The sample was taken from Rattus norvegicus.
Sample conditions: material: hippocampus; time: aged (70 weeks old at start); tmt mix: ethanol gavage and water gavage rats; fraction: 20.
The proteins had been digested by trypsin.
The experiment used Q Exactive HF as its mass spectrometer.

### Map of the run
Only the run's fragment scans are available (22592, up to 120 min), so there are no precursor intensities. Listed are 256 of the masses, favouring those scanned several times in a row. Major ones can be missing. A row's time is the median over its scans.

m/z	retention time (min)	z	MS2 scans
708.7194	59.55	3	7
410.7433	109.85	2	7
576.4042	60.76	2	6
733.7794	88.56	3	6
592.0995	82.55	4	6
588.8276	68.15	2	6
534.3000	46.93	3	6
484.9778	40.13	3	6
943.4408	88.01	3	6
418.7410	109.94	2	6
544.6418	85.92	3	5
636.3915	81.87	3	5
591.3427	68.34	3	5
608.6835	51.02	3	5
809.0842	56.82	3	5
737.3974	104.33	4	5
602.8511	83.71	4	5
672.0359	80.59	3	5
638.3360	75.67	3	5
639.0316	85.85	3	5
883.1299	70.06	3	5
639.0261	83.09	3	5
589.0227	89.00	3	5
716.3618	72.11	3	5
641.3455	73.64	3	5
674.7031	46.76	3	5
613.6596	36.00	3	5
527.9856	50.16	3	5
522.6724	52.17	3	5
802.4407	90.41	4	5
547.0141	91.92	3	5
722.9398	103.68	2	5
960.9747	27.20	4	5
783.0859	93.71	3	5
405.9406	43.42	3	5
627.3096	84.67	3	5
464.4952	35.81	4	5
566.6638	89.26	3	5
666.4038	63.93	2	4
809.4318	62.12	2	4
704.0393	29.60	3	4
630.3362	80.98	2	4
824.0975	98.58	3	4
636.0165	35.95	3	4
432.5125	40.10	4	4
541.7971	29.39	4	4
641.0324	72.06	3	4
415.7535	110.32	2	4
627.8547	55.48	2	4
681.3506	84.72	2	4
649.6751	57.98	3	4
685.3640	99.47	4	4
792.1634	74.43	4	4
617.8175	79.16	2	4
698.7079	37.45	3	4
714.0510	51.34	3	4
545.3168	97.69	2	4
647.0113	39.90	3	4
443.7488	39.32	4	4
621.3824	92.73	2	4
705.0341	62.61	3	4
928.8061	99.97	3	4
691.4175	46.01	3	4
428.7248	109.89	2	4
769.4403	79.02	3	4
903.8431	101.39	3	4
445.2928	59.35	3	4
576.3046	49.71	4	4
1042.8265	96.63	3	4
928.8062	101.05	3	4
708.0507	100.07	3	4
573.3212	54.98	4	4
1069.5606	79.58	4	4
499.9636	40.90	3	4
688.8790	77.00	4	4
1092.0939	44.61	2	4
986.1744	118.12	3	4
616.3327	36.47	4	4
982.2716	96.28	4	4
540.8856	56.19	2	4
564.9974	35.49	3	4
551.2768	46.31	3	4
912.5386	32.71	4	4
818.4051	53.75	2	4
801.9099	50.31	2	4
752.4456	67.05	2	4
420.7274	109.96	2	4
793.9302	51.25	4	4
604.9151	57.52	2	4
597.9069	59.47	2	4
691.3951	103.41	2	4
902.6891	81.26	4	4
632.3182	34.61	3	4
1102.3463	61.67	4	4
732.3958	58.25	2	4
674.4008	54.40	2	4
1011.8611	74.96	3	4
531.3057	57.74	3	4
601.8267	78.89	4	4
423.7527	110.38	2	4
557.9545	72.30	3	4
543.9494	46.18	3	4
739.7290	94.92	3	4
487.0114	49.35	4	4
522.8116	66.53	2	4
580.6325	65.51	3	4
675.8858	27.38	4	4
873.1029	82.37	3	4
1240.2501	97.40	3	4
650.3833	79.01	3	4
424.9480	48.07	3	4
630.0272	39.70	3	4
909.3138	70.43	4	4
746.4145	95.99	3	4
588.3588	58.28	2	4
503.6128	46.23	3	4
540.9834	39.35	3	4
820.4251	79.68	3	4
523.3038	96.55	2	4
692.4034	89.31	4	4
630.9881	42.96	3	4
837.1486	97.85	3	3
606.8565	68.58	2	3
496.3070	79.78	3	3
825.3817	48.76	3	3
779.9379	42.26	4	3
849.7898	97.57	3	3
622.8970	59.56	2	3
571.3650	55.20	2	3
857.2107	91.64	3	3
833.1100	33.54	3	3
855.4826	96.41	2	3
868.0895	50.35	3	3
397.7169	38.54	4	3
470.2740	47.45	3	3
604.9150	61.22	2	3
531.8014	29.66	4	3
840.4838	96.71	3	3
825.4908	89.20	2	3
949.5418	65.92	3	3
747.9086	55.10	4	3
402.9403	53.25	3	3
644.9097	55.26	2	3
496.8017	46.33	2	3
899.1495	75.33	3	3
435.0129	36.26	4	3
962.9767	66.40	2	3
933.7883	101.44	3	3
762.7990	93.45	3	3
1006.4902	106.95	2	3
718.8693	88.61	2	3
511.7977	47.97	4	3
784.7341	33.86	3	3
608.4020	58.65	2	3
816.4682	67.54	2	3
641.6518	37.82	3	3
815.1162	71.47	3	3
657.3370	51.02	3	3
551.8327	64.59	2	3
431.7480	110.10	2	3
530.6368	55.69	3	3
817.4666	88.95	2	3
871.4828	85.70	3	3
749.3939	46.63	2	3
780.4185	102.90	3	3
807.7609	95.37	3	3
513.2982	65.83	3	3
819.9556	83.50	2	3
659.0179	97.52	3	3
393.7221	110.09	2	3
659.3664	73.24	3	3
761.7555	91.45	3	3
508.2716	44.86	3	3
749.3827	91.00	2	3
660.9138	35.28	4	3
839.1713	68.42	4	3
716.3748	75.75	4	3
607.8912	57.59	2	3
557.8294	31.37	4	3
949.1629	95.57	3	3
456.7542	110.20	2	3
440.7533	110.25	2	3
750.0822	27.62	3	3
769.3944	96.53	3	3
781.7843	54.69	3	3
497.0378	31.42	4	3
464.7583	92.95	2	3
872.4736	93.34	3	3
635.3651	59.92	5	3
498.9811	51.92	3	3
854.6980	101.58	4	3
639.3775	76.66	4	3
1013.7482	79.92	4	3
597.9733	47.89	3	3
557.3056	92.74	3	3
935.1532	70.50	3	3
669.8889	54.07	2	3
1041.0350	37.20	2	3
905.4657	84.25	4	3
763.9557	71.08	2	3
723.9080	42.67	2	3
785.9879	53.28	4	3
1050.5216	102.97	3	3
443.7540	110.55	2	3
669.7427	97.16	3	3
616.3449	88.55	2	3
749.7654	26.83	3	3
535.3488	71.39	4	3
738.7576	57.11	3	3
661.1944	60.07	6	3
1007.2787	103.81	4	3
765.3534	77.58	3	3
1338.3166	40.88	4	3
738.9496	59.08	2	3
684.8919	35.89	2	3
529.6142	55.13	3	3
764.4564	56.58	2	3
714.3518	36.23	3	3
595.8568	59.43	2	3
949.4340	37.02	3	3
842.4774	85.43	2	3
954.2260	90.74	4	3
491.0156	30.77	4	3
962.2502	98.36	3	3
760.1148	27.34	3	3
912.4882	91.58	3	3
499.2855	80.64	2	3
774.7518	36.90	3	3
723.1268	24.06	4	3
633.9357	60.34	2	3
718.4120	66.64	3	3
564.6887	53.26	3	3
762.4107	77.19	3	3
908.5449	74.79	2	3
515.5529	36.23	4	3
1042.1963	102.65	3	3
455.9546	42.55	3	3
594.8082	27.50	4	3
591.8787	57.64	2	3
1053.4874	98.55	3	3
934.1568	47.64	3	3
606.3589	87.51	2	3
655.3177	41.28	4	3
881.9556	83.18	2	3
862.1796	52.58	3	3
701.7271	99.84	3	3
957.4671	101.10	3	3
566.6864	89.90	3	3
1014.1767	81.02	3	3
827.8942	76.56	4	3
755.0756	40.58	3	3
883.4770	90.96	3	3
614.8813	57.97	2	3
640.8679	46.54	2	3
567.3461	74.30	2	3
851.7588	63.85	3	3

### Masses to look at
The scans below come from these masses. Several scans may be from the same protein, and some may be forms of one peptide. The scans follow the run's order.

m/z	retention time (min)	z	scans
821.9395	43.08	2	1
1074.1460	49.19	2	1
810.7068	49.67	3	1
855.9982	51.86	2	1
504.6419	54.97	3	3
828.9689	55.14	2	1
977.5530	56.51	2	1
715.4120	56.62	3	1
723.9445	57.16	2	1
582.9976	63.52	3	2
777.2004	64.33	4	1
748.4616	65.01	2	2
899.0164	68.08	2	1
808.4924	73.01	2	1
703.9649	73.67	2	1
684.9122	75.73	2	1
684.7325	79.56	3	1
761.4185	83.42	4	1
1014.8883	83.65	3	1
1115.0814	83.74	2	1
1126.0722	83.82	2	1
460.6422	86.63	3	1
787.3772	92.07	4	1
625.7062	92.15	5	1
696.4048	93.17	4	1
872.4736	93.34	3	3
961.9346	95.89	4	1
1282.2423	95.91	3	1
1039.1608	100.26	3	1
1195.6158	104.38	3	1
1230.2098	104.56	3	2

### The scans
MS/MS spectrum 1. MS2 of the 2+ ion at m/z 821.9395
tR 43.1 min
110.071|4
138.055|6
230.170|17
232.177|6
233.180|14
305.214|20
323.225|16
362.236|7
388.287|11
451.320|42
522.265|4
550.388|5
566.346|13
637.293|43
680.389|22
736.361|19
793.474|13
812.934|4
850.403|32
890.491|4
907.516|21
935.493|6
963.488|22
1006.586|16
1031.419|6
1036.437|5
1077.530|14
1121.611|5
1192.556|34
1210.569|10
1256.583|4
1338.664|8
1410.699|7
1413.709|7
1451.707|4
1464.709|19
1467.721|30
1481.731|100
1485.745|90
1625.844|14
Annotation:
305.214 → intact tag
362.236 → b1
451.320 → y1
522.265 → b2
566.346 → y2
637.293 → b3
680.389 → y3
736.361 → b4
793.474 → y4
812.934 → prec-H2O++
850.403 → b5
890.491 → y5-NH3
907.516 → y5
935.493 → a6
963.488 → b6
1006.586 → y6
1077.530 → b7
1121.611 → y7
1192.556 → b8
Call: (tmtpro)-GC(cam)DVNLNDK(tmtpro)
Certainty: 99%

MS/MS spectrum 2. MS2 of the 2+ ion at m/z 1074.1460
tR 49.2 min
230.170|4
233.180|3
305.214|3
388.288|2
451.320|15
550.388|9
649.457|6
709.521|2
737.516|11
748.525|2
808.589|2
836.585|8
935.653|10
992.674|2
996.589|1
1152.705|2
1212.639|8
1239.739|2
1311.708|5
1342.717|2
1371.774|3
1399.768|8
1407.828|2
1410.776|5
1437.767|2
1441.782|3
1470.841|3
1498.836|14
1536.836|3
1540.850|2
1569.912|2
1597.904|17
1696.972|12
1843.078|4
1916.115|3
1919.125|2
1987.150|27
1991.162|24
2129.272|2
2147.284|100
Annotation:
305.214 → intact tag
451.320 → y1
550.388 → y2
649.457 → y3
709.521 → a1
737.516 → b1
748.525 → y4
808.589 → a2
836.585 → b2
935.653 → b3
992.674 → b4
1152.705 → b5
1212.639 → y8
1239.739 → b6
1311.708 → y9
1371.774 → a7
1399.768 → b7
1410.776 → y10
1470.841 → a8
1498.836 → b8
1569.912 → a9
1597.904 → b9
1696.972 → b10
2147.284 → prec
Call: (tmtpro)-K(tmtpro)VVGC(cam)SC(cam)VVVK(tmtpro)
Certainty: 99%

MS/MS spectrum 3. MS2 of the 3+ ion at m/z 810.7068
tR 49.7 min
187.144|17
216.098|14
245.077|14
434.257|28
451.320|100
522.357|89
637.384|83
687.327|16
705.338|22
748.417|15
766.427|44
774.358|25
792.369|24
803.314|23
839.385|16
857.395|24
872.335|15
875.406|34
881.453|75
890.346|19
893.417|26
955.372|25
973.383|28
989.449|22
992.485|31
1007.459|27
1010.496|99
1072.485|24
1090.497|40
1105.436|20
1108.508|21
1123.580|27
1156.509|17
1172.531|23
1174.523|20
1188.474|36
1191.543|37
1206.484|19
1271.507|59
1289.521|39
Annotation:
216.098 → int. TN
245.077 → int. ED
434.257 → b1
451.320 → y1
522.357 → y2
637.384 → y3
705.338 → b4-H3PO4
748.417 → y4-H2O
766.427 → y4
792.369 → b5-H3PO4
803.314 → b4
872.335 → b5-H2O
881.453 → y5
890.346 → b5
893.417 → b6-H3PO4
973.383 → b6-H2O
992.485 → y6-H2O
1007.459 → b7-H3PO4
1010.496 → y6
1105.436 → b7
1108.508 → b8-H3PO4
1123.580 → y7
1188.474 → b8-H2O
1206.484 → b8
1289.521 → b9-H2O
Call: (tmtpro)-ES(ph)SDSTNTTIEDEDAK(tmtpro)
Certainty: 60%
Also possible: (tmtpro)-ESS(ph)DSTNTTIEDEDAK(tmtpro) (prob. 40%)

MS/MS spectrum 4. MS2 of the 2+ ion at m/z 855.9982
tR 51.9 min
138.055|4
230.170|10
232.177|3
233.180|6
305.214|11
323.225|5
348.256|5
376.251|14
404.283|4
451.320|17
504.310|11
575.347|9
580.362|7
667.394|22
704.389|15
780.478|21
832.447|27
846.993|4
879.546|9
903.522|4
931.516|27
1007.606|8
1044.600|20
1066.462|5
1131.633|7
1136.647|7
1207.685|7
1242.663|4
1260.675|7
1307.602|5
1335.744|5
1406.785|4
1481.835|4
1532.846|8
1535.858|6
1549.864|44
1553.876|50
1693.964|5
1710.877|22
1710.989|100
Annotation:
305.214 → intact tag
348.256 → a1
376.251 → b1
451.320 → y1
504.310 → b2
575.347 → b3
580.362 → y2
667.394 → y3
704.389 → b4
780.478 → y4
832.447 → b5
846.993 → prec-H2O++
879.546 → y5
903.522 → a6
931.516 → b6
1007.606 → y6
1044.600 → b7
1131.633 → b8
1136.647 → y7
1207.685 → y8
1242.663 → b9-H2O
1260.675 → b9
1335.744 → y9
1710.989 → prec
Call: (tmtpro)-AQAEQVLSEK(tmtpro)
Certainty: 99%

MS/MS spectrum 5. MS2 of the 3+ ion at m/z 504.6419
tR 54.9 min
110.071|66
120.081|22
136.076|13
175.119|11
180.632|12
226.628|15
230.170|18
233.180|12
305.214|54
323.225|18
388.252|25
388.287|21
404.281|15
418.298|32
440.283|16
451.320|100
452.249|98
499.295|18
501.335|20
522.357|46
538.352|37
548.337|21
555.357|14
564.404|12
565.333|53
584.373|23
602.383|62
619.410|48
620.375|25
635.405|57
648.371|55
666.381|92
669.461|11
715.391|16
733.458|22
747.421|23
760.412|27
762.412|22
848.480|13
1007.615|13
Annotation:
305.214 → intact tag
451.320 → y1
452.249 → b1
501.335 → b2-CH4SO
522.357 → y2
565.333 → b2
602.383 → y3-NH3
619.410 → y3
648.371 → b3-H2O
666.381 → b3
733.458 → y4
Call: (tmtpro)-M(ox)LTINPAK(tmtpro)
Certainty: 99%

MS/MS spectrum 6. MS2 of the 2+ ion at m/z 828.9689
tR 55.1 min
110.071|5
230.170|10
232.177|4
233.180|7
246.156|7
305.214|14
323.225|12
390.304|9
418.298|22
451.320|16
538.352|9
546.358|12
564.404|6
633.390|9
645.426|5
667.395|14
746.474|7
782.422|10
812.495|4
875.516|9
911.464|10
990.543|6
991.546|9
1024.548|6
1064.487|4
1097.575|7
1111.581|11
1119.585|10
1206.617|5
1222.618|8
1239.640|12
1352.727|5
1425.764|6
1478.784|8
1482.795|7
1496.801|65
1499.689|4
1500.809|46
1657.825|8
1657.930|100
Annotation:
305.214 → intact tag
390.304 → a1
418.298 → b1
451.320 → y1
538.352 → y2
546.358 → b2
633.390 → b3
667.395 → y3
746.474 → b4
782.422 → y4
875.516 → b5
911.464 → y5
990.543 → b6
1024.548 → y6
1111.581 → y7
1119.585 → b7
1206.617 → b8
1222.618 → y8-NH3
1239.640 → y8
Call: (tmtpro)-IQSLEDESK(tmtpro)
Certainty: 99%

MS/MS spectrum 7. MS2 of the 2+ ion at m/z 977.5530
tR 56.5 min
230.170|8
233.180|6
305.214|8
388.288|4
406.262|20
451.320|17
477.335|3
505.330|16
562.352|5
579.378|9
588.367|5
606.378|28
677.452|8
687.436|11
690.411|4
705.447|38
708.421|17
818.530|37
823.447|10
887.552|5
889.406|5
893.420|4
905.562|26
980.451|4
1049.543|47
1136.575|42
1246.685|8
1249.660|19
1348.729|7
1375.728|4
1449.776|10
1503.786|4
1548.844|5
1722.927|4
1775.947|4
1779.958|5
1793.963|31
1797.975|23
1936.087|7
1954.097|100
Annotation:
305.214 → intact tag
406.262 → b1
451.320 → y1
477.335 → a2
505.330 → b2
562.352 → y2-NH3
579.378 → y2
588.367 → b3-H2O
606.378 → b3
677.452 → a4
687.436 → b4-H2O
690.411 → y3-H2O
705.447 → b4
708.421 → y3
818.530 → b5
823.447 → y4
887.552 → b6-H2O
905.562 → b6
1049.543 → y6
1136.575 → y7
1246.685 → b9
1249.660 → y8
1348.729 → y9
1375.728 → b10
1449.776 → y10
1503.786 → b11
1548.844 → y11
1954.097 → prec
Call: (tmtpro)-TVTVISPEDEQK(tmtpro)
Certainty: 99%

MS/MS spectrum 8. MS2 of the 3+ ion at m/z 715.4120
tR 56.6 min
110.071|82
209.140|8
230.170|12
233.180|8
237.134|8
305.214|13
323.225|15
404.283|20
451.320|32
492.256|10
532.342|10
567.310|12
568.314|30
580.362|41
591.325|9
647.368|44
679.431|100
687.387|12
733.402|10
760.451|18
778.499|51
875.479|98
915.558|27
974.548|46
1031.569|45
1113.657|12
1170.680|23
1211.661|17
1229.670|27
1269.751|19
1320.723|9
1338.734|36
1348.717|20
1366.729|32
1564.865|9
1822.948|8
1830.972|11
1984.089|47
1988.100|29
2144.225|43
Annotation:
110.071 → immonium H
209.140 → int. HV-CO
237.134 → int. HV
305.214 → intact tag
404.283 → b1
451.320 → y1
532.342 → b2
580.362 → y2
647.368 → b3
679.431 → y3
733.402 → b11++
760.451 → b4
778.499 → y4
875.479 → b5
915.558 → y5
974.548 → b6
1031.569 → b7
1113.657 → y7
1170.680 → y8
1211.661 → b9-H2O
1229.670 → b9
1269.751 → y9
1338.734 → a10
1348.717 → b10-H2O
1366.729 → b10
1564.865 → b12
2144.225 → prec
Call: (tmtpro)-VQDIDVGPTHVVEK(tmtpro)
Certainty: 99%

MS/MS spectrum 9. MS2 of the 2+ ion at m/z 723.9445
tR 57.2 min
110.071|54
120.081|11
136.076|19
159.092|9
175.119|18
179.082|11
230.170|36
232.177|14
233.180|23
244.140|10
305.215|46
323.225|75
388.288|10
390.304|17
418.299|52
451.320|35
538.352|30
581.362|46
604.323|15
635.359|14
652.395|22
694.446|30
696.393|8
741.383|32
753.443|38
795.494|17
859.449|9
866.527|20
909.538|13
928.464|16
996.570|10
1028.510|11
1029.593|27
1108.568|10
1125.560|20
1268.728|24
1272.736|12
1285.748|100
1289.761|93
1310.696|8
Annotation:
136.076 → immonium Y
305.215 → intact tag
390.304 → a1
418.299 → b1
451.320 → y1
538.352 → y2
581.362 → b2
652.395 → y3
694.446 → b3
753.443 → y4
795.494 → b4
866.527 → y5
909.538 → b5
996.570 → b6
1029.593 → y6
Call: (tmtpro)-LYLTNSK(tmtpro)
Certainty: 99%

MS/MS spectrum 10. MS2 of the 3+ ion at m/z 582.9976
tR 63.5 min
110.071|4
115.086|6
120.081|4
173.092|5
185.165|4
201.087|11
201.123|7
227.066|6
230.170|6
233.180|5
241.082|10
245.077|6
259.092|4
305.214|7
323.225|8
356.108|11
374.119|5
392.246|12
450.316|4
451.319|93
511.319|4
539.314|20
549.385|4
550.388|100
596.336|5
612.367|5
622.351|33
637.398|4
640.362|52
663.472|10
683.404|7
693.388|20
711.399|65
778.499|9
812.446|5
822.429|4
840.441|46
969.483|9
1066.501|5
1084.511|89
Annotation:
120.081 → immonium F
173.092 → int. TA
201.087 → int. AE
227.066 → int. ED-H2O
241.082 → int. EE-H2O
245.077 → int. ED
259.092 → int. EE
305.214 → intact tag
356.108 → int. EED-H2O
374.119 → int. EED
392.246 → b1
451.319 → y1
511.319 → a2
539.314 → b2
550.388 → y2
612.367 → a3
622.351 → b3-H2O
640.362 → b3
663.472 → y3
683.404 → a4
693.388 → b4-H2O
711.399 → b4
778.499 → y4
812.446 → a5
822.429 → b5-H2O
840.441 → b5
969.483 → b6
1066.501 → b7-H2O
1084.511 → b7
Call: (tmtpro)-SFTAEEDIVK(tmtpro)
Certainty: 99%

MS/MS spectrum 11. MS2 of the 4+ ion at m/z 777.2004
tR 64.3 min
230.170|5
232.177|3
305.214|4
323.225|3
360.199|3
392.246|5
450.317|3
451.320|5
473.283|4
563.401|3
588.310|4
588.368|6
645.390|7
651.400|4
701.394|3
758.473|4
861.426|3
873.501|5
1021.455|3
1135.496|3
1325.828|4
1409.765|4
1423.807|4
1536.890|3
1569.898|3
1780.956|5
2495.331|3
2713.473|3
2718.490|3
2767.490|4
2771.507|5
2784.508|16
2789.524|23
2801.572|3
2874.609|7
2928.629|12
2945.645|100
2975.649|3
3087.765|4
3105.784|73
Annotation:
305.214 → intact tag
451.320 → y1
651.400 → y3
1325.828 → y6
1423.807 → b8
1536.890 → b9
1569.898 → y8
1780.956 → b11
3105.784 → prec
Call: (tmtpro)-TAAENAEK(tmtpro)IEDELK(tmtpro)AEK(tmtpro)
Certainty: 90%

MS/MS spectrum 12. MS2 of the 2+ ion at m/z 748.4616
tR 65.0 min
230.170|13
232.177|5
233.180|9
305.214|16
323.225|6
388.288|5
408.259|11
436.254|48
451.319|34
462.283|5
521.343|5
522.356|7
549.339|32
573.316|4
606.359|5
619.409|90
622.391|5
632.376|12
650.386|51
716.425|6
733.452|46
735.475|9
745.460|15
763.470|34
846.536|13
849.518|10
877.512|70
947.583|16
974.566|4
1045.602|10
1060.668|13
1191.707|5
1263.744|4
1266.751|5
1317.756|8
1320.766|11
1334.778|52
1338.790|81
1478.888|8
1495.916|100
Relative to scan 5, the neutral mass is about 16.00 Da lighter. Recurring here: that scan's y1, y2, y3 and y4. Moved by the same mass: that scan's b1 to 436.254, b2 to 549.339, b3 to 650.386.
Annotation:
305.214 → intact tag
408.259 → a1
436.254 → b1
451.319 → y1
521.343 → a2
522.356 → y2
549.339 → b2
619.409 → y3
622.391 → a3
632.376 → b3-H2O
650.386 → b3
716.425 → y4-NH3
733.452 → y4
735.475 → a4
745.460 → b4-H2O
763.470 → b4
846.536 → y5
849.518 → a5
877.512 → b5
947.583 → y6
974.566 → b6
1045.602 → b7
1060.668 → y7
1495.916 → prec
Call: (tmtpro)-MLTINPAK(tmtpro)
Certainty: 99%

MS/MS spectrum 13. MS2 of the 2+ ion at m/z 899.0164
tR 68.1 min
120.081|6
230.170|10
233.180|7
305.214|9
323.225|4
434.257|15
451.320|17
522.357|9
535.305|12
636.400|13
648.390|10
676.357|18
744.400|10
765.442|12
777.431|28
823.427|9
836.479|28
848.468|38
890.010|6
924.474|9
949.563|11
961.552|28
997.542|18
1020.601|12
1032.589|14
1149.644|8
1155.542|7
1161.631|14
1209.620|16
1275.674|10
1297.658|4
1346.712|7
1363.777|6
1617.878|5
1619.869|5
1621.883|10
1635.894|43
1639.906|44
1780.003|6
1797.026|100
Annotation:
305.214 → intact tag
434.257 → b1
451.320 → y1
522.357 → y2
535.305 → b2
636.400 → y3
648.390 → b3
765.442 → y4
777.431 → b4
836.479 → y5
848.468 → b5
890.010 → prec-H2O++
949.563 → y6
961.552 → b6
1020.601 → y7
1032.589 → b7
1149.644 → y8
1161.631 → b8
1275.674 → b9
1346.712 → b10
1363.777 → y10
1797.026 → prec
Call: (tmtpro)-ETLEAIAENAK(tmtpro)
Certainty: 99%

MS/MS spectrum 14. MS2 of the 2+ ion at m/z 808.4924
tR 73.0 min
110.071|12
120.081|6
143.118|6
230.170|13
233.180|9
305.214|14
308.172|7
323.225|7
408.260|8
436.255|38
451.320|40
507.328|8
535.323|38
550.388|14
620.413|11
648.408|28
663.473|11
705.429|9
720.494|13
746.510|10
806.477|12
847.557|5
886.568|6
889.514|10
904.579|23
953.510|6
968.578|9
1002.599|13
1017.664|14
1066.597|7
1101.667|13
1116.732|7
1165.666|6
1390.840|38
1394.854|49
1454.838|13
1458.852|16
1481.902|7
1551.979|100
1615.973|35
Annotation:
305.214 → intact tag
408.260 → a1
436.255 → b1
451.320 → y1
507.328 → a2
535.323 → b2
550.388 → y2
620.413 → a3
648.408 → b3
663.473 → y3
705.429 → b4
746.510 → y4-CH4SO
806.477 → b5
847.557 → y5-CH4SO
889.514 → b6-CH4SO
904.579 → y6-CH4SO
953.510 → b6
968.578 → y6
1002.599 → b7-CH4SO
1017.664 → y7-CH4SO
1066.597 → b7
1101.667 → b8-CH4SO
1116.732 → y8-CH4SO
1165.666 → b8
1615.973 → prec
Call: (tmtpro)-MVIGTM(ox)LVK(tmtpro)
Certainty: 99%

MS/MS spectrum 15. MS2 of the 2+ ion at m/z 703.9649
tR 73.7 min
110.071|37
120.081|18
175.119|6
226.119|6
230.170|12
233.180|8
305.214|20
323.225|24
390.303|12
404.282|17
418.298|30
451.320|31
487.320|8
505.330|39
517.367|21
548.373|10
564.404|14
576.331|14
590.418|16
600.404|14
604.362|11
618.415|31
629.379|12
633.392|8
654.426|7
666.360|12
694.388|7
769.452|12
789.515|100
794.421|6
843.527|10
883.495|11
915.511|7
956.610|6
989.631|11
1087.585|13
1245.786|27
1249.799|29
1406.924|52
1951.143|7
Annotation:
226.119 → int. PQ
305.214 → intact tag
390.303 → a1
418.298 → b1
451.320 → y1
487.320 → b2-H2O
505.330 → b2
564.404 → y2
590.418 → a3
600.404 → b3-H2O
618.415 → b3
789.515 → y4
843.527 → b5
956.610 → b6
989.631 → y6
1406.924 → prec
Call: (tmtpro)-ISIPQIK(tmtpro)
Certainty: 99%

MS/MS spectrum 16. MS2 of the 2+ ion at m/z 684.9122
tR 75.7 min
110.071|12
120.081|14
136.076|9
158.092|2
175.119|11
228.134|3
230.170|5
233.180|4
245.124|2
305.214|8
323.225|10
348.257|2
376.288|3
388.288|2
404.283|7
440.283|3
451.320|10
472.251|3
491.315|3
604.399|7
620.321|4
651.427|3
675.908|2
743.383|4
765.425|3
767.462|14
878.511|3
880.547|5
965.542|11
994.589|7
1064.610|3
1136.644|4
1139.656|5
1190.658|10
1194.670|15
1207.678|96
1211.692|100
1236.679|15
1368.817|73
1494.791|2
Annotation:
136.076 → immonium Y
158.092 → y1-NH3
175.119 → y1
245.124 → y2-NH3
305.214 → intact tag
376.288 → a1
404.283 → b1
472.251 → y4-NH3
491.315 → b2
604.399 → b3
675.908 → prec-H2O++
765.425 → y6
767.462 → b4
878.511 → y7
880.547 → b5
965.542 → y8
994.589 → b6
1368.817 → prec
Call: (tmtpro)-VSLYLNLSR
Certainty: 99%

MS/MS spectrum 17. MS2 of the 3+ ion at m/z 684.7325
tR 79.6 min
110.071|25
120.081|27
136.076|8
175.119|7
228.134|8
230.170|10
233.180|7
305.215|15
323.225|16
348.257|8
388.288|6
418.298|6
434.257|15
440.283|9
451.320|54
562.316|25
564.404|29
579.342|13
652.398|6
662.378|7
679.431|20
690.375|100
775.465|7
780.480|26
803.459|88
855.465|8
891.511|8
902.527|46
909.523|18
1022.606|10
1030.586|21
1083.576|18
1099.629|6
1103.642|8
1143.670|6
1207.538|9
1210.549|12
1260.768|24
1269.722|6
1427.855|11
Annotation:
228.134 → int. VQ
305.215 → intact tag
434.257 → b1
451.320 → y1
562.316 → b2
564.404 → y2
662.378 → a3
679.431 → y3
690.375 → b3
775.465 → a4
780.480 → y4
803.459 → b4
891.511 → y5-H2O
902.527 → b5
909.523 → y5
1022.606 → y6
1030.586 → b6
1143.670 → b7
Call: (tmtpro)-EQQLVQLETDLK(tmtpro)
Certainty: 99%

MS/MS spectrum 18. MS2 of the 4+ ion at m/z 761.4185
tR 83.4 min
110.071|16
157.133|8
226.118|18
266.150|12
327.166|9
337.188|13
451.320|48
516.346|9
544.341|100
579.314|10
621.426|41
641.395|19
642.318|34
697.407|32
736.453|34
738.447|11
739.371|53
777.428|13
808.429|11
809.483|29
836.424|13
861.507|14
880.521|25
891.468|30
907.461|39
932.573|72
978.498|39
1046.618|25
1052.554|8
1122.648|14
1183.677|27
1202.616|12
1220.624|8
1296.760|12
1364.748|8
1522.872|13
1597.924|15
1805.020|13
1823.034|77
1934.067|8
Annotation:
110.071 → immonium H
226.118 → int. PQ
266.150 → int. PPA
327.166 → int. PQT
337.188 → int. PPAA
451.320 → y1
544.341 → b3-H3PO4
579.314 → int. PPAALE
621.426 → y3
641.395 → b4-H3PO4
642.318 → b3
736.453 → y4
738.447 → b5-H3PO4
739.371 → b4
808.429 → a5
809.483 → b6-H3PO4
836.424 → b5
880.521 → b7-H3PO4
907.461 → b6
932.573 → y6
978.498 → b7
1046.618 → y7
1122.648 → b9-H3PO4
1183.677 → y8
1202.616 → b9-H2O
1220.624 → b9
1296.760 → y9
1597.924 → y12
1805.020 → y14-H2O
1823.034 → y14
1934.067 → y15-H2O
Call: (tmtpro)-GS(ph)LPPAALEPQTTVIHNPVDGIK(tmtpro)
Certainty: 98%

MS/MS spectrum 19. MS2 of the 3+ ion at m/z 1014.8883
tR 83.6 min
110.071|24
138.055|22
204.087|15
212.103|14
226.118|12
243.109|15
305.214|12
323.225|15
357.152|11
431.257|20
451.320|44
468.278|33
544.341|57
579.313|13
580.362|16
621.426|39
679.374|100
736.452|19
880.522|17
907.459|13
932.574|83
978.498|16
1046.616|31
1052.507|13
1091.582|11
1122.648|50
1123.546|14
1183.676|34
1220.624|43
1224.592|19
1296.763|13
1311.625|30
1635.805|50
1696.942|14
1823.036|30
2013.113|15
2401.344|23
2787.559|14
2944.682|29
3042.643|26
Same neutral mass as scan 18, at another charge and at about the same time. Shared peaks include scan 18's y1, y3, y4, y6, y7, y8, y9 and y14.
Annotation:
110.071 → immonium H
212.103 → int. NP
226.118 → int. PQ
305.214 → intact tag
431.257 → b2-H3PO4
451.320 → y1
544.341 → b3-H3PO4
579.313 → int. PPAALE
621.426 → y3
736.452 → y4
880.522 → b7-H3PO4
907.459 → b6
932.574 → y6
978.498 → b7
1046.616 → y7
1091.582 → b8
1122.648 → b9-H3PO4
1183.676 → y8
1220.624 → b9
1296.763 → y9
1823.036 → y14
2013.113 → b17-H3PO4
2401.344 → y20
3042.643 → prec
Call: (tmtpro)-GS(ph)LPPAALEPQTTVIHNPVDGIK(tmtpro)
Certainty: 95%

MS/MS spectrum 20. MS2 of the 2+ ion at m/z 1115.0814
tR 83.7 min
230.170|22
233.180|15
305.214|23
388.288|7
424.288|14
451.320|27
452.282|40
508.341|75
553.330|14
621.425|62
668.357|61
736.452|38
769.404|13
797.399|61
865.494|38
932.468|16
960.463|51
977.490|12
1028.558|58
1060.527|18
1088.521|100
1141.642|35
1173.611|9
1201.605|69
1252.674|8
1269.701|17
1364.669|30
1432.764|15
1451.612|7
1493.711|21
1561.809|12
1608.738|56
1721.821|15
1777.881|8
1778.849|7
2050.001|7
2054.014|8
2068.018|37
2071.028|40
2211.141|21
Annotation:
305.214 → intact tag
424.288 → a1
451.320 → y1
452.282 → b1
508.341 → y2
553.330 → b2
621.425 → y3
668.357 → b3
736.452 → y4
769.404 → a4
797.399 → b4
865.494 → y5
932.468 → a5
960.463 → b5
1028.558 → y6
1060.527 → a6
1088.521 → b6
1141.642 → y7
1173.611 → a7
1201.605 → b7
1252.674 → y8-NH3
1269.701 → y8
1364.669 → b8
1432.764 → y9
1493.711 → b9
1561.809 → y10
1608.738 → b10
1721.821 → b11
1777.881 → y12
1778.849 → b12
Call: (tmtpro)-FTDEYQLYEDIGK(tmtpro)
Certainty: 99%

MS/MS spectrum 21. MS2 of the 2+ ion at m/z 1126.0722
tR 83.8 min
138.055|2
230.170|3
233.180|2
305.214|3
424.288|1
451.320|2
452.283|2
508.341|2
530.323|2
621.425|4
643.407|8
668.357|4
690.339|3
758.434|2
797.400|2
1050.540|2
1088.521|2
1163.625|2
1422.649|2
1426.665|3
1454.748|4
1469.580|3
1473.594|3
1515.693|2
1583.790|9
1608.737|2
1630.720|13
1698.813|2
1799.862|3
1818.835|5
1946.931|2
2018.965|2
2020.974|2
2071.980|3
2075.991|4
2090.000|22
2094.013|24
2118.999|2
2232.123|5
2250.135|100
Relative to scan 20, the neutral mass is about 21.98 Da heavier. Shared peaks include that scan's b1, b3, b4, b6, y1, y2 and y3. Shifted by that mass: that scan's b9 to 1515.693, b10 to 1630.720, y6 to 1050.540, y7 to 1163.625, y9 to 1454.748.
Annotation:
305.214 → intact tag
424.288 → a1
451.320 → y1
452.283 → b1
508.341 → y2
621.425 → y3
668.357 → b3
797.400 → b4
1050.540 → y6
1088.521 → b6
1163.625 → y7
1454.748 → y9
1515.693 → b9
1583.790 → y10
1630.720 → b10
1698.813 → y11
1799.862 → y12
Call: (tmtpro)-FTDEYQLYEDIGK(tmtpro), carrying a sodium ion in place of a proton (+21.982 Da) at an undetermined site
Certainty: 90%

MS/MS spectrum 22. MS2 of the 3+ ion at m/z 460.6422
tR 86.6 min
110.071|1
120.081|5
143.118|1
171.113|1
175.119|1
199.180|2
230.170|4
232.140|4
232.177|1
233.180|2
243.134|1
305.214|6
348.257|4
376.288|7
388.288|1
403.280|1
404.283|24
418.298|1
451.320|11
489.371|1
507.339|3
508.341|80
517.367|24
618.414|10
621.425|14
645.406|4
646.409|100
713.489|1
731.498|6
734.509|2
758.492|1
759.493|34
Annotation:
143.118 → int. LG-CO
171.113 → int. LG
243.134 → int. LE
305.214 → intact tag
376.288 → a1
404.283 → b1
451.320 → y1
489.371 → a2
508.341 → y2
517.367 → b2
618.414 → a3
621.425 → y3
646.409 → b3
731.498 → a4
734.509 → y4
759.493 → b4
Call: (tmtpro)-VLELLGK(tmtpro)
Certainty: 99%

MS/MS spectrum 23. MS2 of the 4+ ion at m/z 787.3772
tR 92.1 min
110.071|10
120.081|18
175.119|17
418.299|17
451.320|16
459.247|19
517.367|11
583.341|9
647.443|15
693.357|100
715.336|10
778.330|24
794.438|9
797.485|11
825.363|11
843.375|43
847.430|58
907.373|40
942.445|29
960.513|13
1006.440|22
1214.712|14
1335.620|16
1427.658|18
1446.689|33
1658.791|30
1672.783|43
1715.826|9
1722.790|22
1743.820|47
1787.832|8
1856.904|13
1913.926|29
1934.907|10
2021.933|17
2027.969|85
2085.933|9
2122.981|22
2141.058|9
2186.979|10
Annotation:
110.071 → immonium H
120.081 → immonium F
175.119 → y1
418.299 → b1
459.247 → y3
693.357 → b3
778.330 → y6
843.375 → y7-CH4SO
847.430 → b5
907.373 → y7
942.445 → y8-CH4SO
960.513 → b6
1006.440 → y8
1658.791 → y15-CH4SO
1672.783 → b12
1715.826 → a13
1722.790 → y15
1743.820 → b13
1787.832 → y16-CH4SO
1856.904 → b14
1913.926 → b15
1934.907 → y17-CH4SO
2021.933 → y18-CH4SO
2027.969 → b16
2085.933 → y18
2122.981 → y19-CH4SO
2141.058 → b17
2186.979 → y19
Call: (tmtpro)-IC(cam)DPGLTSFEPEALGNLVEGM(ox)DFHR and a sodium ion in place of a proton (+21.982 Da), position not fixed by the fragments
Certainty: 90%

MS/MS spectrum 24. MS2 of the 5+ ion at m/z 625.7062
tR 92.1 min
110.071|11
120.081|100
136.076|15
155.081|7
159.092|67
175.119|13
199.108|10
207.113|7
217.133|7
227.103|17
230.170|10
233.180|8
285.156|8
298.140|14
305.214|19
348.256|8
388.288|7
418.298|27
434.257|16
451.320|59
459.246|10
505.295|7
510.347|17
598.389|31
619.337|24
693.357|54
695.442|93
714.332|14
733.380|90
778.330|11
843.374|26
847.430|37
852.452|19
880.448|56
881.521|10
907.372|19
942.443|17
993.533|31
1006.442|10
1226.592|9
Compared with scan 23, this peptide measures about 21.99 Da lighter. Recurring here: that scan's b1, b3, b5, y1, y3, y6, y7 and y8.
Annotation:
110.071 → immonium H
120.081 → immonium F
175.119 → y1
285.156 → int. LGN
298.140 → int. PEA
305.214 → intact tag
418.298 → b1
459.246 → y3
693.357 → b3
714.332 → y6-CH4SO
778.330 → y6
843.374 → y7-CH4SO
847.430 → b5
907.372 → y7
942.443 → y8-CH4SO
1006.442 → y8
1226.592 → y11-CH4SO
Call: (tmtpro)-IC(cam)DPGLTSFEPEALGNLVEGM(ox)DFHR
Certainty: 90%

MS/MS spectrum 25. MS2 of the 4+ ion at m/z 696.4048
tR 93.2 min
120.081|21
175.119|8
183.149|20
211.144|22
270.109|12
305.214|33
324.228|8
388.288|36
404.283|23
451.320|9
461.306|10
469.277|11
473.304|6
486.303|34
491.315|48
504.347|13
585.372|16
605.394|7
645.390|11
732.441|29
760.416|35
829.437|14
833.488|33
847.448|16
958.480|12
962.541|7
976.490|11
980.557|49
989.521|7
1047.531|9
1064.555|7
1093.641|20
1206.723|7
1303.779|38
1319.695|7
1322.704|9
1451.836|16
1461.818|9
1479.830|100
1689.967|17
Annotation:
120.081 → immonium F
175.119 → y1
183.149 → int. PL-CO
211.144 → int. PL
270.109 → int. PGD
305.214 → intact tag
324.228 → int. PLI
404.283 → b1
469.277 → y4-NH3
473.304 → b2-H2O
486.303 → y4
491.315 → b2
504.347 → int. AK(tmtpro)
585.372 → y5
645.390 → b4
732.441 → y6
760.416 → b5
829.437 → b6-H2O
833.488 → y7
847.448 → b6
958.480 → b7-H2O
962.541 → y8-H2O
976.490 → b7
980.557 → y8
1047.531 → b8
1093.641 → y9
1206.723 → y10
1303.779 → y11
1451.836 → a9
1461.818 → b9-H2O
1479.830 → b9
1689.967 → b11
Call: (tmtpro)-VSPGDSEAK(tmtpro)PLIFTFVPTLR
Certainty: 99%

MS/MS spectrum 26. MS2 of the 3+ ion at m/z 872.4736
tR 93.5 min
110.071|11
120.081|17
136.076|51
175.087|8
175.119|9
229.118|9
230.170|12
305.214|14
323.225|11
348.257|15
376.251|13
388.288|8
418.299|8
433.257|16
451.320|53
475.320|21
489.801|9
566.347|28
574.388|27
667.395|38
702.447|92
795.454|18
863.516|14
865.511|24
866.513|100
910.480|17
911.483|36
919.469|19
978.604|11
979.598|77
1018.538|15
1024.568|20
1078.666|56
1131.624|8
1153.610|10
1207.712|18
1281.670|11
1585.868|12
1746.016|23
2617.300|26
Annotation:
136.076 → immonium Y
229.118 → int. VE
305.214 → intact tag
348.257 → a1
376.251 → b1
451.320 → y1
475.320 → b2
566.347 → y2
574.388 → b3
667.395 → y3
702.447 → b4
795.454 → y4
865.511 → b5
910.480 → y5
978.604 → b6
Call: (tmtpro)-AVVQYLVEEGAEIDQTDK(tmtpro)
Certainty: 99%

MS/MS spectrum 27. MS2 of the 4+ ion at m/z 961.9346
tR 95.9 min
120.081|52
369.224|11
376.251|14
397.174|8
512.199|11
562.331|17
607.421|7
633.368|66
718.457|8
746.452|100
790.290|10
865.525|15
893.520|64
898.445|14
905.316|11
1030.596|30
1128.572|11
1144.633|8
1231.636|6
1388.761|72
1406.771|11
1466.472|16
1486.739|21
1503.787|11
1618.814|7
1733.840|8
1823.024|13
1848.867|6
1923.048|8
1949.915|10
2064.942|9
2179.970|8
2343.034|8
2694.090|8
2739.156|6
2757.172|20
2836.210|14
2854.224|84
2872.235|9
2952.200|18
Annotation:
120.081 → immonium F
376.251 → b1
397.174 → int. PPSD
512.199 → int. PPSDD
562.331 → b2
607.421 → y2
633.368 → b3
718.457 → a4
746.452 → b4
865.525 → a5
893.520 → b5
1030.596 → y6-H3PO4
1128.572 → y6
1144.633 → y7-H3PO4
1388.761 → y9-H3PO4
1486.739 → y9
1503.787 → y10-H3PO4
1618.814 → y11-H3PO4
1733.840 → y12-H3PO4
1848.867 → y13-H3PO4
1949.915 → y14-H3PO4
2064.942 → y15-H3PO4
2179.970 → y16-H3PO4
2343.034 → y17-H3PO4
2757.172 → y21-H3PO4
2854.224 → y22-H3PO4
2952.200 → y22
Call: (tmtpro)-AWALFPPSDDYDDTDDDDPFNPQES(ph)K(tmtpro)R
Certainty: 98%

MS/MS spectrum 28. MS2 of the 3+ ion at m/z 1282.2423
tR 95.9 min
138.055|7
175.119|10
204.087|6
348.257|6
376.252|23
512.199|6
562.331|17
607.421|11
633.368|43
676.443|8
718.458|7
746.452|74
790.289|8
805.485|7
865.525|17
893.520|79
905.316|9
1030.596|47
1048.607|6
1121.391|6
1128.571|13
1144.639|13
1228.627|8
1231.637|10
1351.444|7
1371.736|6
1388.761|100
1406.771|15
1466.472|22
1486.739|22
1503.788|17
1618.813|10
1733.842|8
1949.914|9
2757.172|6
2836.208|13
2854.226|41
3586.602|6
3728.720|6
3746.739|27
Same neutral mass as scan 27, at another charge and at about the same time. Recurring here: that scan's b1, b2, b3, b4, b5, y2, y6 and y9.
Annotation:
175.119 → y1
348.257 → a1
376.252 → b1
512.199 → int. PPSDD
562.331 → b2
607.421 → y2
633.368 → b3
676.443 → y3-H3PO4
718.458 → a4
746.452 → b4
805.485 → y4-H3PO4
865.525 → a5
893.520 → b5
1030.596 → y6-H3PO4
1128.571 → y6
1144.639 → y7-H3PO4
1388.761 → y9-H3PO4
1486.739 → y9
1503.788 → y10-H3PO4
1618.813 → y11-H3PO4
1733.842 → y12-H3PO4
1949.914 → y14-H3PO4
2757.172 → y21-H3PO4
2854.226 → y22-H3PO4
Call: (tmtpro)-AWALFPPSDDYDDTDDDDPFNPQES(ph)K(tmtpro)R
Certainty: 99%

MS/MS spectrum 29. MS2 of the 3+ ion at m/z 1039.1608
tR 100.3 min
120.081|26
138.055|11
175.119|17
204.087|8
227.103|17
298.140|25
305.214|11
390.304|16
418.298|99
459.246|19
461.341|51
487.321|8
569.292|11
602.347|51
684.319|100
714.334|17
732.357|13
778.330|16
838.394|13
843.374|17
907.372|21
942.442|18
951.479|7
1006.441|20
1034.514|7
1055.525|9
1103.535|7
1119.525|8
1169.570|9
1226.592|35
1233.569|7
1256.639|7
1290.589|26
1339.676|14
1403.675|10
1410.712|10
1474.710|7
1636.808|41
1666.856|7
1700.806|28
Compared with scan 24, this peptide measures about 9.03 Da lighter. The peaks in common include scan 24's b1, y1, y3, y6, y7 and y8. Shifted by that mass: scan 24's b3 to 684.319, b5 to 838.394.
Annotation:
120.081 → immonium F
175.119 → y1
227.103 → int. EP
298.140 → int. PEA
305.214 → intact tag
390.304 → a1
418.298 → b1
459.246 → y3
569.292 → b2
684.319 → b3
714.334 → y6-CH4SO
778.330 → y6
838.394 → b5
843.374 → y7-CH4SO
907.372 → y7
942.442 → y8-CH4SO
951.479 → b6
1006.441 → y8
1034.514 → b7-H2O
1055.525 → y9-CH4SO
1119.525 → y9
1169.570 → y10-CH4SO
1226.592 → y11-CH4SO
1233.569 → y10
1290.589 → y11
1339.676 → y12-CH4SO
1403.675 → y12
1410.712 → y13-CH4SO
1474.710 → y13
1636.808 → y15-CH4SO
1700.806 → y15
Call: (tmtpro)-IC(triox)DPGLTSFEPEALGNLVEGM(ox)DFHR
Certainty: 90%

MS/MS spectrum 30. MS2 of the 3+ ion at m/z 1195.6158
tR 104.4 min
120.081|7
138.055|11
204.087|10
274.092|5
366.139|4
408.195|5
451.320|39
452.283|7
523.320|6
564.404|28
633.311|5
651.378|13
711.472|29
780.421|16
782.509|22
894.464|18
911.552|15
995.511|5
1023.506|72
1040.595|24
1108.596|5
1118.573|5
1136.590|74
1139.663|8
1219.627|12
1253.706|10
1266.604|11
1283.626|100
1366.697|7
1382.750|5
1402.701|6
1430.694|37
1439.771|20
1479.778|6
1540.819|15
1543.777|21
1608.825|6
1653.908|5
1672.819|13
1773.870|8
Annotation:
120.081 → immonium F
408.195 → int. LM(ox)F
451.320 → y1
452.283 → b1
523.320 → b2
564.404 → y2
651.378 → b3
711.472 → y3
780.421 → b4
782.509 → y4
894.464 → b5
911.552 → y5
995.511 → a6
1023.506 → b6
1040.595 → y6
1108.596 → a7
1118.573 → b7-H2O
1136.590 → b7
1139.663 → y7
1219.627 → b8-CH4SO
1253.706 → y8
1266.604 → b8-NH3
1283.626 → b8
1366.697 → b9-CH4SO
1382.750 → y9
1402.701 → a9
1430.694 → b9
1439.771 → y10
1479.778 → b10-CH4SO
1540.819 → y11
1543.777 → b10
1608.825 → b11-CH4SO
1653.908 → y12
1672.819 → b11
1773.870 → b12
Call: (tmtpro)-FAQENELM(ox)FLETSALTGENVEEAFLK(tmtpro)
Certainty: 99%

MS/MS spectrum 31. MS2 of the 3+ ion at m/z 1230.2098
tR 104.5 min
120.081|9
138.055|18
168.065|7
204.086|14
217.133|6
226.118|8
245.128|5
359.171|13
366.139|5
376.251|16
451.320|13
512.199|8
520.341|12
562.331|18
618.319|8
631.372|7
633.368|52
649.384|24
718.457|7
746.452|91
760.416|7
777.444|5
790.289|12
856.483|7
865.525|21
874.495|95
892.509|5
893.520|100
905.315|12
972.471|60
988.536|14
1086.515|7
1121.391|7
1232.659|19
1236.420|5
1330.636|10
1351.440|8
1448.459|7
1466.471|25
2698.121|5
Relative to scan 28, this peptide measures about 156.10 Da lighter. Shared peaks include scan 28's b1, b2, b3, b4 and b5. Shifted by that mass: scan 28's y2 to 451.320 (y1 here), y6 to 972.471 (y5 here), y9 to 1330.636 (y8 here).
Annotation:
120.081 → immonium F
217.133 → int. FP-CO
226.118 → int. PQ
245.128 → int. FP
359.171 → int. PFN
376.251 → b1
451.320 → y1
512.199 → int. PPSDD
520.341 → y2-H3PO4
562.331 → b2
618.319 → y2
633.368 → b3
649.384 → y3-H3PO4
718.457 → a4
746.452 → b4
777.444 → y4-H3PO4
865.525 → a5
874.495 → y5-H3PO4
893.520 → b5
972.471 → y5
988.536 → y6-H3PO4
1086.515 → y6
1232.659 → y8-H3PO4
1330.636 → y8
2698.121 → y21-H3PO4
Call: (tmtpro)-AWALFPPSDDYDDTDDDDPFNPQES(ph)K(tmtpro)
Certainty: 90%

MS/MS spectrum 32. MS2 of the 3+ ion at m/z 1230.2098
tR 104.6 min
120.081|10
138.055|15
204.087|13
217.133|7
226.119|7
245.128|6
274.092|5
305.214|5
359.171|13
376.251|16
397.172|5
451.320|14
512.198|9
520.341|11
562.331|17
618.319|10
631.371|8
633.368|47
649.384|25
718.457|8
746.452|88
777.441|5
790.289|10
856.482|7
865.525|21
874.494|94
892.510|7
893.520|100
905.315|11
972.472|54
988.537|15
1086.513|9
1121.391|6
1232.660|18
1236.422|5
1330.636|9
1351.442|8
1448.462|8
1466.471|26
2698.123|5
Same precursor as scan 31 and at about the same time. Recurring here: scan 31's b3, b4, b5, y1, y2, y5, y6 and y8.
Annotation:
120.081 → immonium F
217.133 → int. FP-CO
226.119 → int. PQ
245.128 → int. FP
305.214 → intact tag
359.171 → int. PFN
376.251 → b1
397.172 → int. PPSD
451.320 → y1
512.198 → int. PPSDD
520.341 → y2-H3PO4
562.331 → b2
618.319 → y2
633.368 → b3
649.384 → y3-H3PO4
718.457 → a4
746.452 → b4
777.441 → y4-H3PO4
865.525 → a5
874.494 → y5-H3PO4
893.520 → b5
972.472 → y5
988.537 → y6-H3PO4
1086.513 → y6
1232.660 → y8-H3PO4
1330.636 → y8
2698.123 → y21-H3PO4
Call: (tmtpro)-AWALFPPSDDYDDTDDDDPFNPQES(ph)K(tmtpro)
Certainty: 90%

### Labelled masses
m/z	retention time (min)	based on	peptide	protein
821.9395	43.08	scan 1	(tmtpro)-GC(cam)DVNLNDK(tmtpro)	Tanc1
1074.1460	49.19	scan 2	(tmtpro)-K(tmtpro)VVGC(cam)SC(cam)VVVK(tmtpro)	Rps12
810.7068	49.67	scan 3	(tmtpro)-ES(ph)SDSTNTTIEDEDAK(tmtpro) (site uncertain)	Camk2b
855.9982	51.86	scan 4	(tmtpro)-AQAEQVLSEK(tmtpro)	Mia2
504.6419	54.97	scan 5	(tmtpro)-M(ox)LTINPAK(tmtpro)	Camk2b (or a close relative)
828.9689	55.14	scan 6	(tmtpro)-IQSLEDESK(tmtpro)	Mia2
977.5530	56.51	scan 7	(tmtpro)-TVTVISPEDEQK(tmtpro)	SBF1/SBF2 domain-containing protein (A6IZL7)
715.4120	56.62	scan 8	(tmtpro)-VQDIDVGPTHVVEK(tmtpro)	Vps13d
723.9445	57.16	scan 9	(tmtpro)-LYLTNSK(tmtpro)	Ap3b2
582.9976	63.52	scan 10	(tmtpro)-SFTAEEDIVK(tmtpro)	Ap3b2
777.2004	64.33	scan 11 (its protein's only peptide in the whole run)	(tmtpro)-TAAENAEK(tmtpro)IEDELK(tmtpro)AEK(tmtpro)	Lrrfip2 (rests on one peptide)
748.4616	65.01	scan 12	(tmtpro)-MLTINPAK(tmtpro)	Camk2b (or a close relative)
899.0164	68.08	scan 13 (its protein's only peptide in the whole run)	(tmtpro)-ETLEAIAENAK(tmtpro)	Trnt1 (rests on one peptide)
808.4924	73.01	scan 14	(tmtpro)-MVIGTM(ox)LVK(tmtpro)	Ap3b2
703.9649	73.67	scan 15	(tmtpro)-ISIPQIK(tmtpro)	Vps13d
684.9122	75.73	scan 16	(tmtpro)-VSLYLNLSR	Tanc1
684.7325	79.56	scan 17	(tmtpro)-EQQLVQLETDLK(tmtpro)	Rufy2
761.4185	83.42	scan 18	(tmtpro)-GS(ph)LPPAALEPQTTVIHNPVDGIK(tmtpro)	Camk2b
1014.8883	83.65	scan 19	(tmtpro)-GS(ph)LPPAALEPQTTVIHNPVDGIK(tmtpro)	Camk2b
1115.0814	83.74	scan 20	(tmtpro)-FTDEYQLYEDIGK(tmtpro)	Camk2b
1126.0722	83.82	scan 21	(tmtpro)-FTDEYQLYEDIGK(tmtpro) plus a sodium ion in place of a proton (+21.982 Da), site not determined	Camk2b
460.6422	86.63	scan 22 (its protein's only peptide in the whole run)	(tmtpro)-VLELLGK(tmtpro)	Fars2 (rests on one peptide)
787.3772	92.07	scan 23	(tmtpro)-IC(cam)DPGLTSFEPEALGNLVEGM(ox)DFHR plus a sodium ion in place of a proton (+21.982 Da), site not determined	Camk2b
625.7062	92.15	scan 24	(tmtpro)-IC(cam)DPGLTSFEPEALGNLVEGM(ox)DFHR	Camk2b
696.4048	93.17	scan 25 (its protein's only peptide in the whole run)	(tmtpro)-VSPGDSEAK(tmtpro)PLIFTFVPTLR	Mlip (rests on one peptide)
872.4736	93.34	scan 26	(tmtpro)-AVVQYLVEEGAEIDQTDK(tmtpro)	Tanc1
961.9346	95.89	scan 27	(tmtpro)-AWALFPPSDDYDDTDDDDPFNPQES(ph)K(tmtpro)R	Ttyh1
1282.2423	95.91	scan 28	(tmtpro)-AWALFPPSDDYDDTDDDDPFNPQES(ph)K(tmtpro)R	Ttyh1
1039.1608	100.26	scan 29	(tmtpro)-IC(triox)DPGLTSFEPEALGNLVEGM(ox)DFHR	Camk2b
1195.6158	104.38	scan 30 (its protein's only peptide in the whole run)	(tmtpro)-FAQENELM(ox)FLETSALTGENVEEAFLK(tmtpro)	Rab4b (rests on one peptide)
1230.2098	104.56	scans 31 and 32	(tmtpro)-AWALFPPSDDYDDTDDDDPFNPQES(ph)K(tmtpro)	Ttyh1

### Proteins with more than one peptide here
- Scans 1, 16 and 26: 3 peptides of Protein TANC2 (Tanc1, A6JF67). These scans cover residues 1132-1140, 1189-1206 and 1333-1341 of its 1856 residues.
- Scans 3, 5, 12, 18, 19, 20, 21, 23, 24 and 29: 5 peptides of Calcium/calmodulin-dependent protein kinase type II subunit beta (Camk2b, P08413). These scans cover residues 10-22, 252-259, 370-408 and 436-460 of its 542 residues. 1 of the peptides could also come from a close relative.
- Scans 4 and 6: 2 peptides of Melanoma inhibitory activity protein 2 (Mia2, A0A8I5ZSK4). These scans cover residues 777-785 and 855-864 of its 1405 residues.
- Scans 8 and 15: 2 peptides of Vacuolar protein sorting 13 homolog D (Vps13d, A0A8I6GHP9). These scans cover residues 839-852 and 3992-3998 of its 4390 residues.
- Scans 9, 10 and 14: 3 peptides of AP-3 complex subunit beta (Ap3b2, A0ABK0LE23). These scans cover residues 572-581, 591-597 and 1109-1117 of its 1125 residues.
- Scans 27, 28, 31 and 32: 2 peptides of Protein tweety homolog 1 (Ttyh1, P0C5X8). These scans cover residues 416-442 of its 450 residues.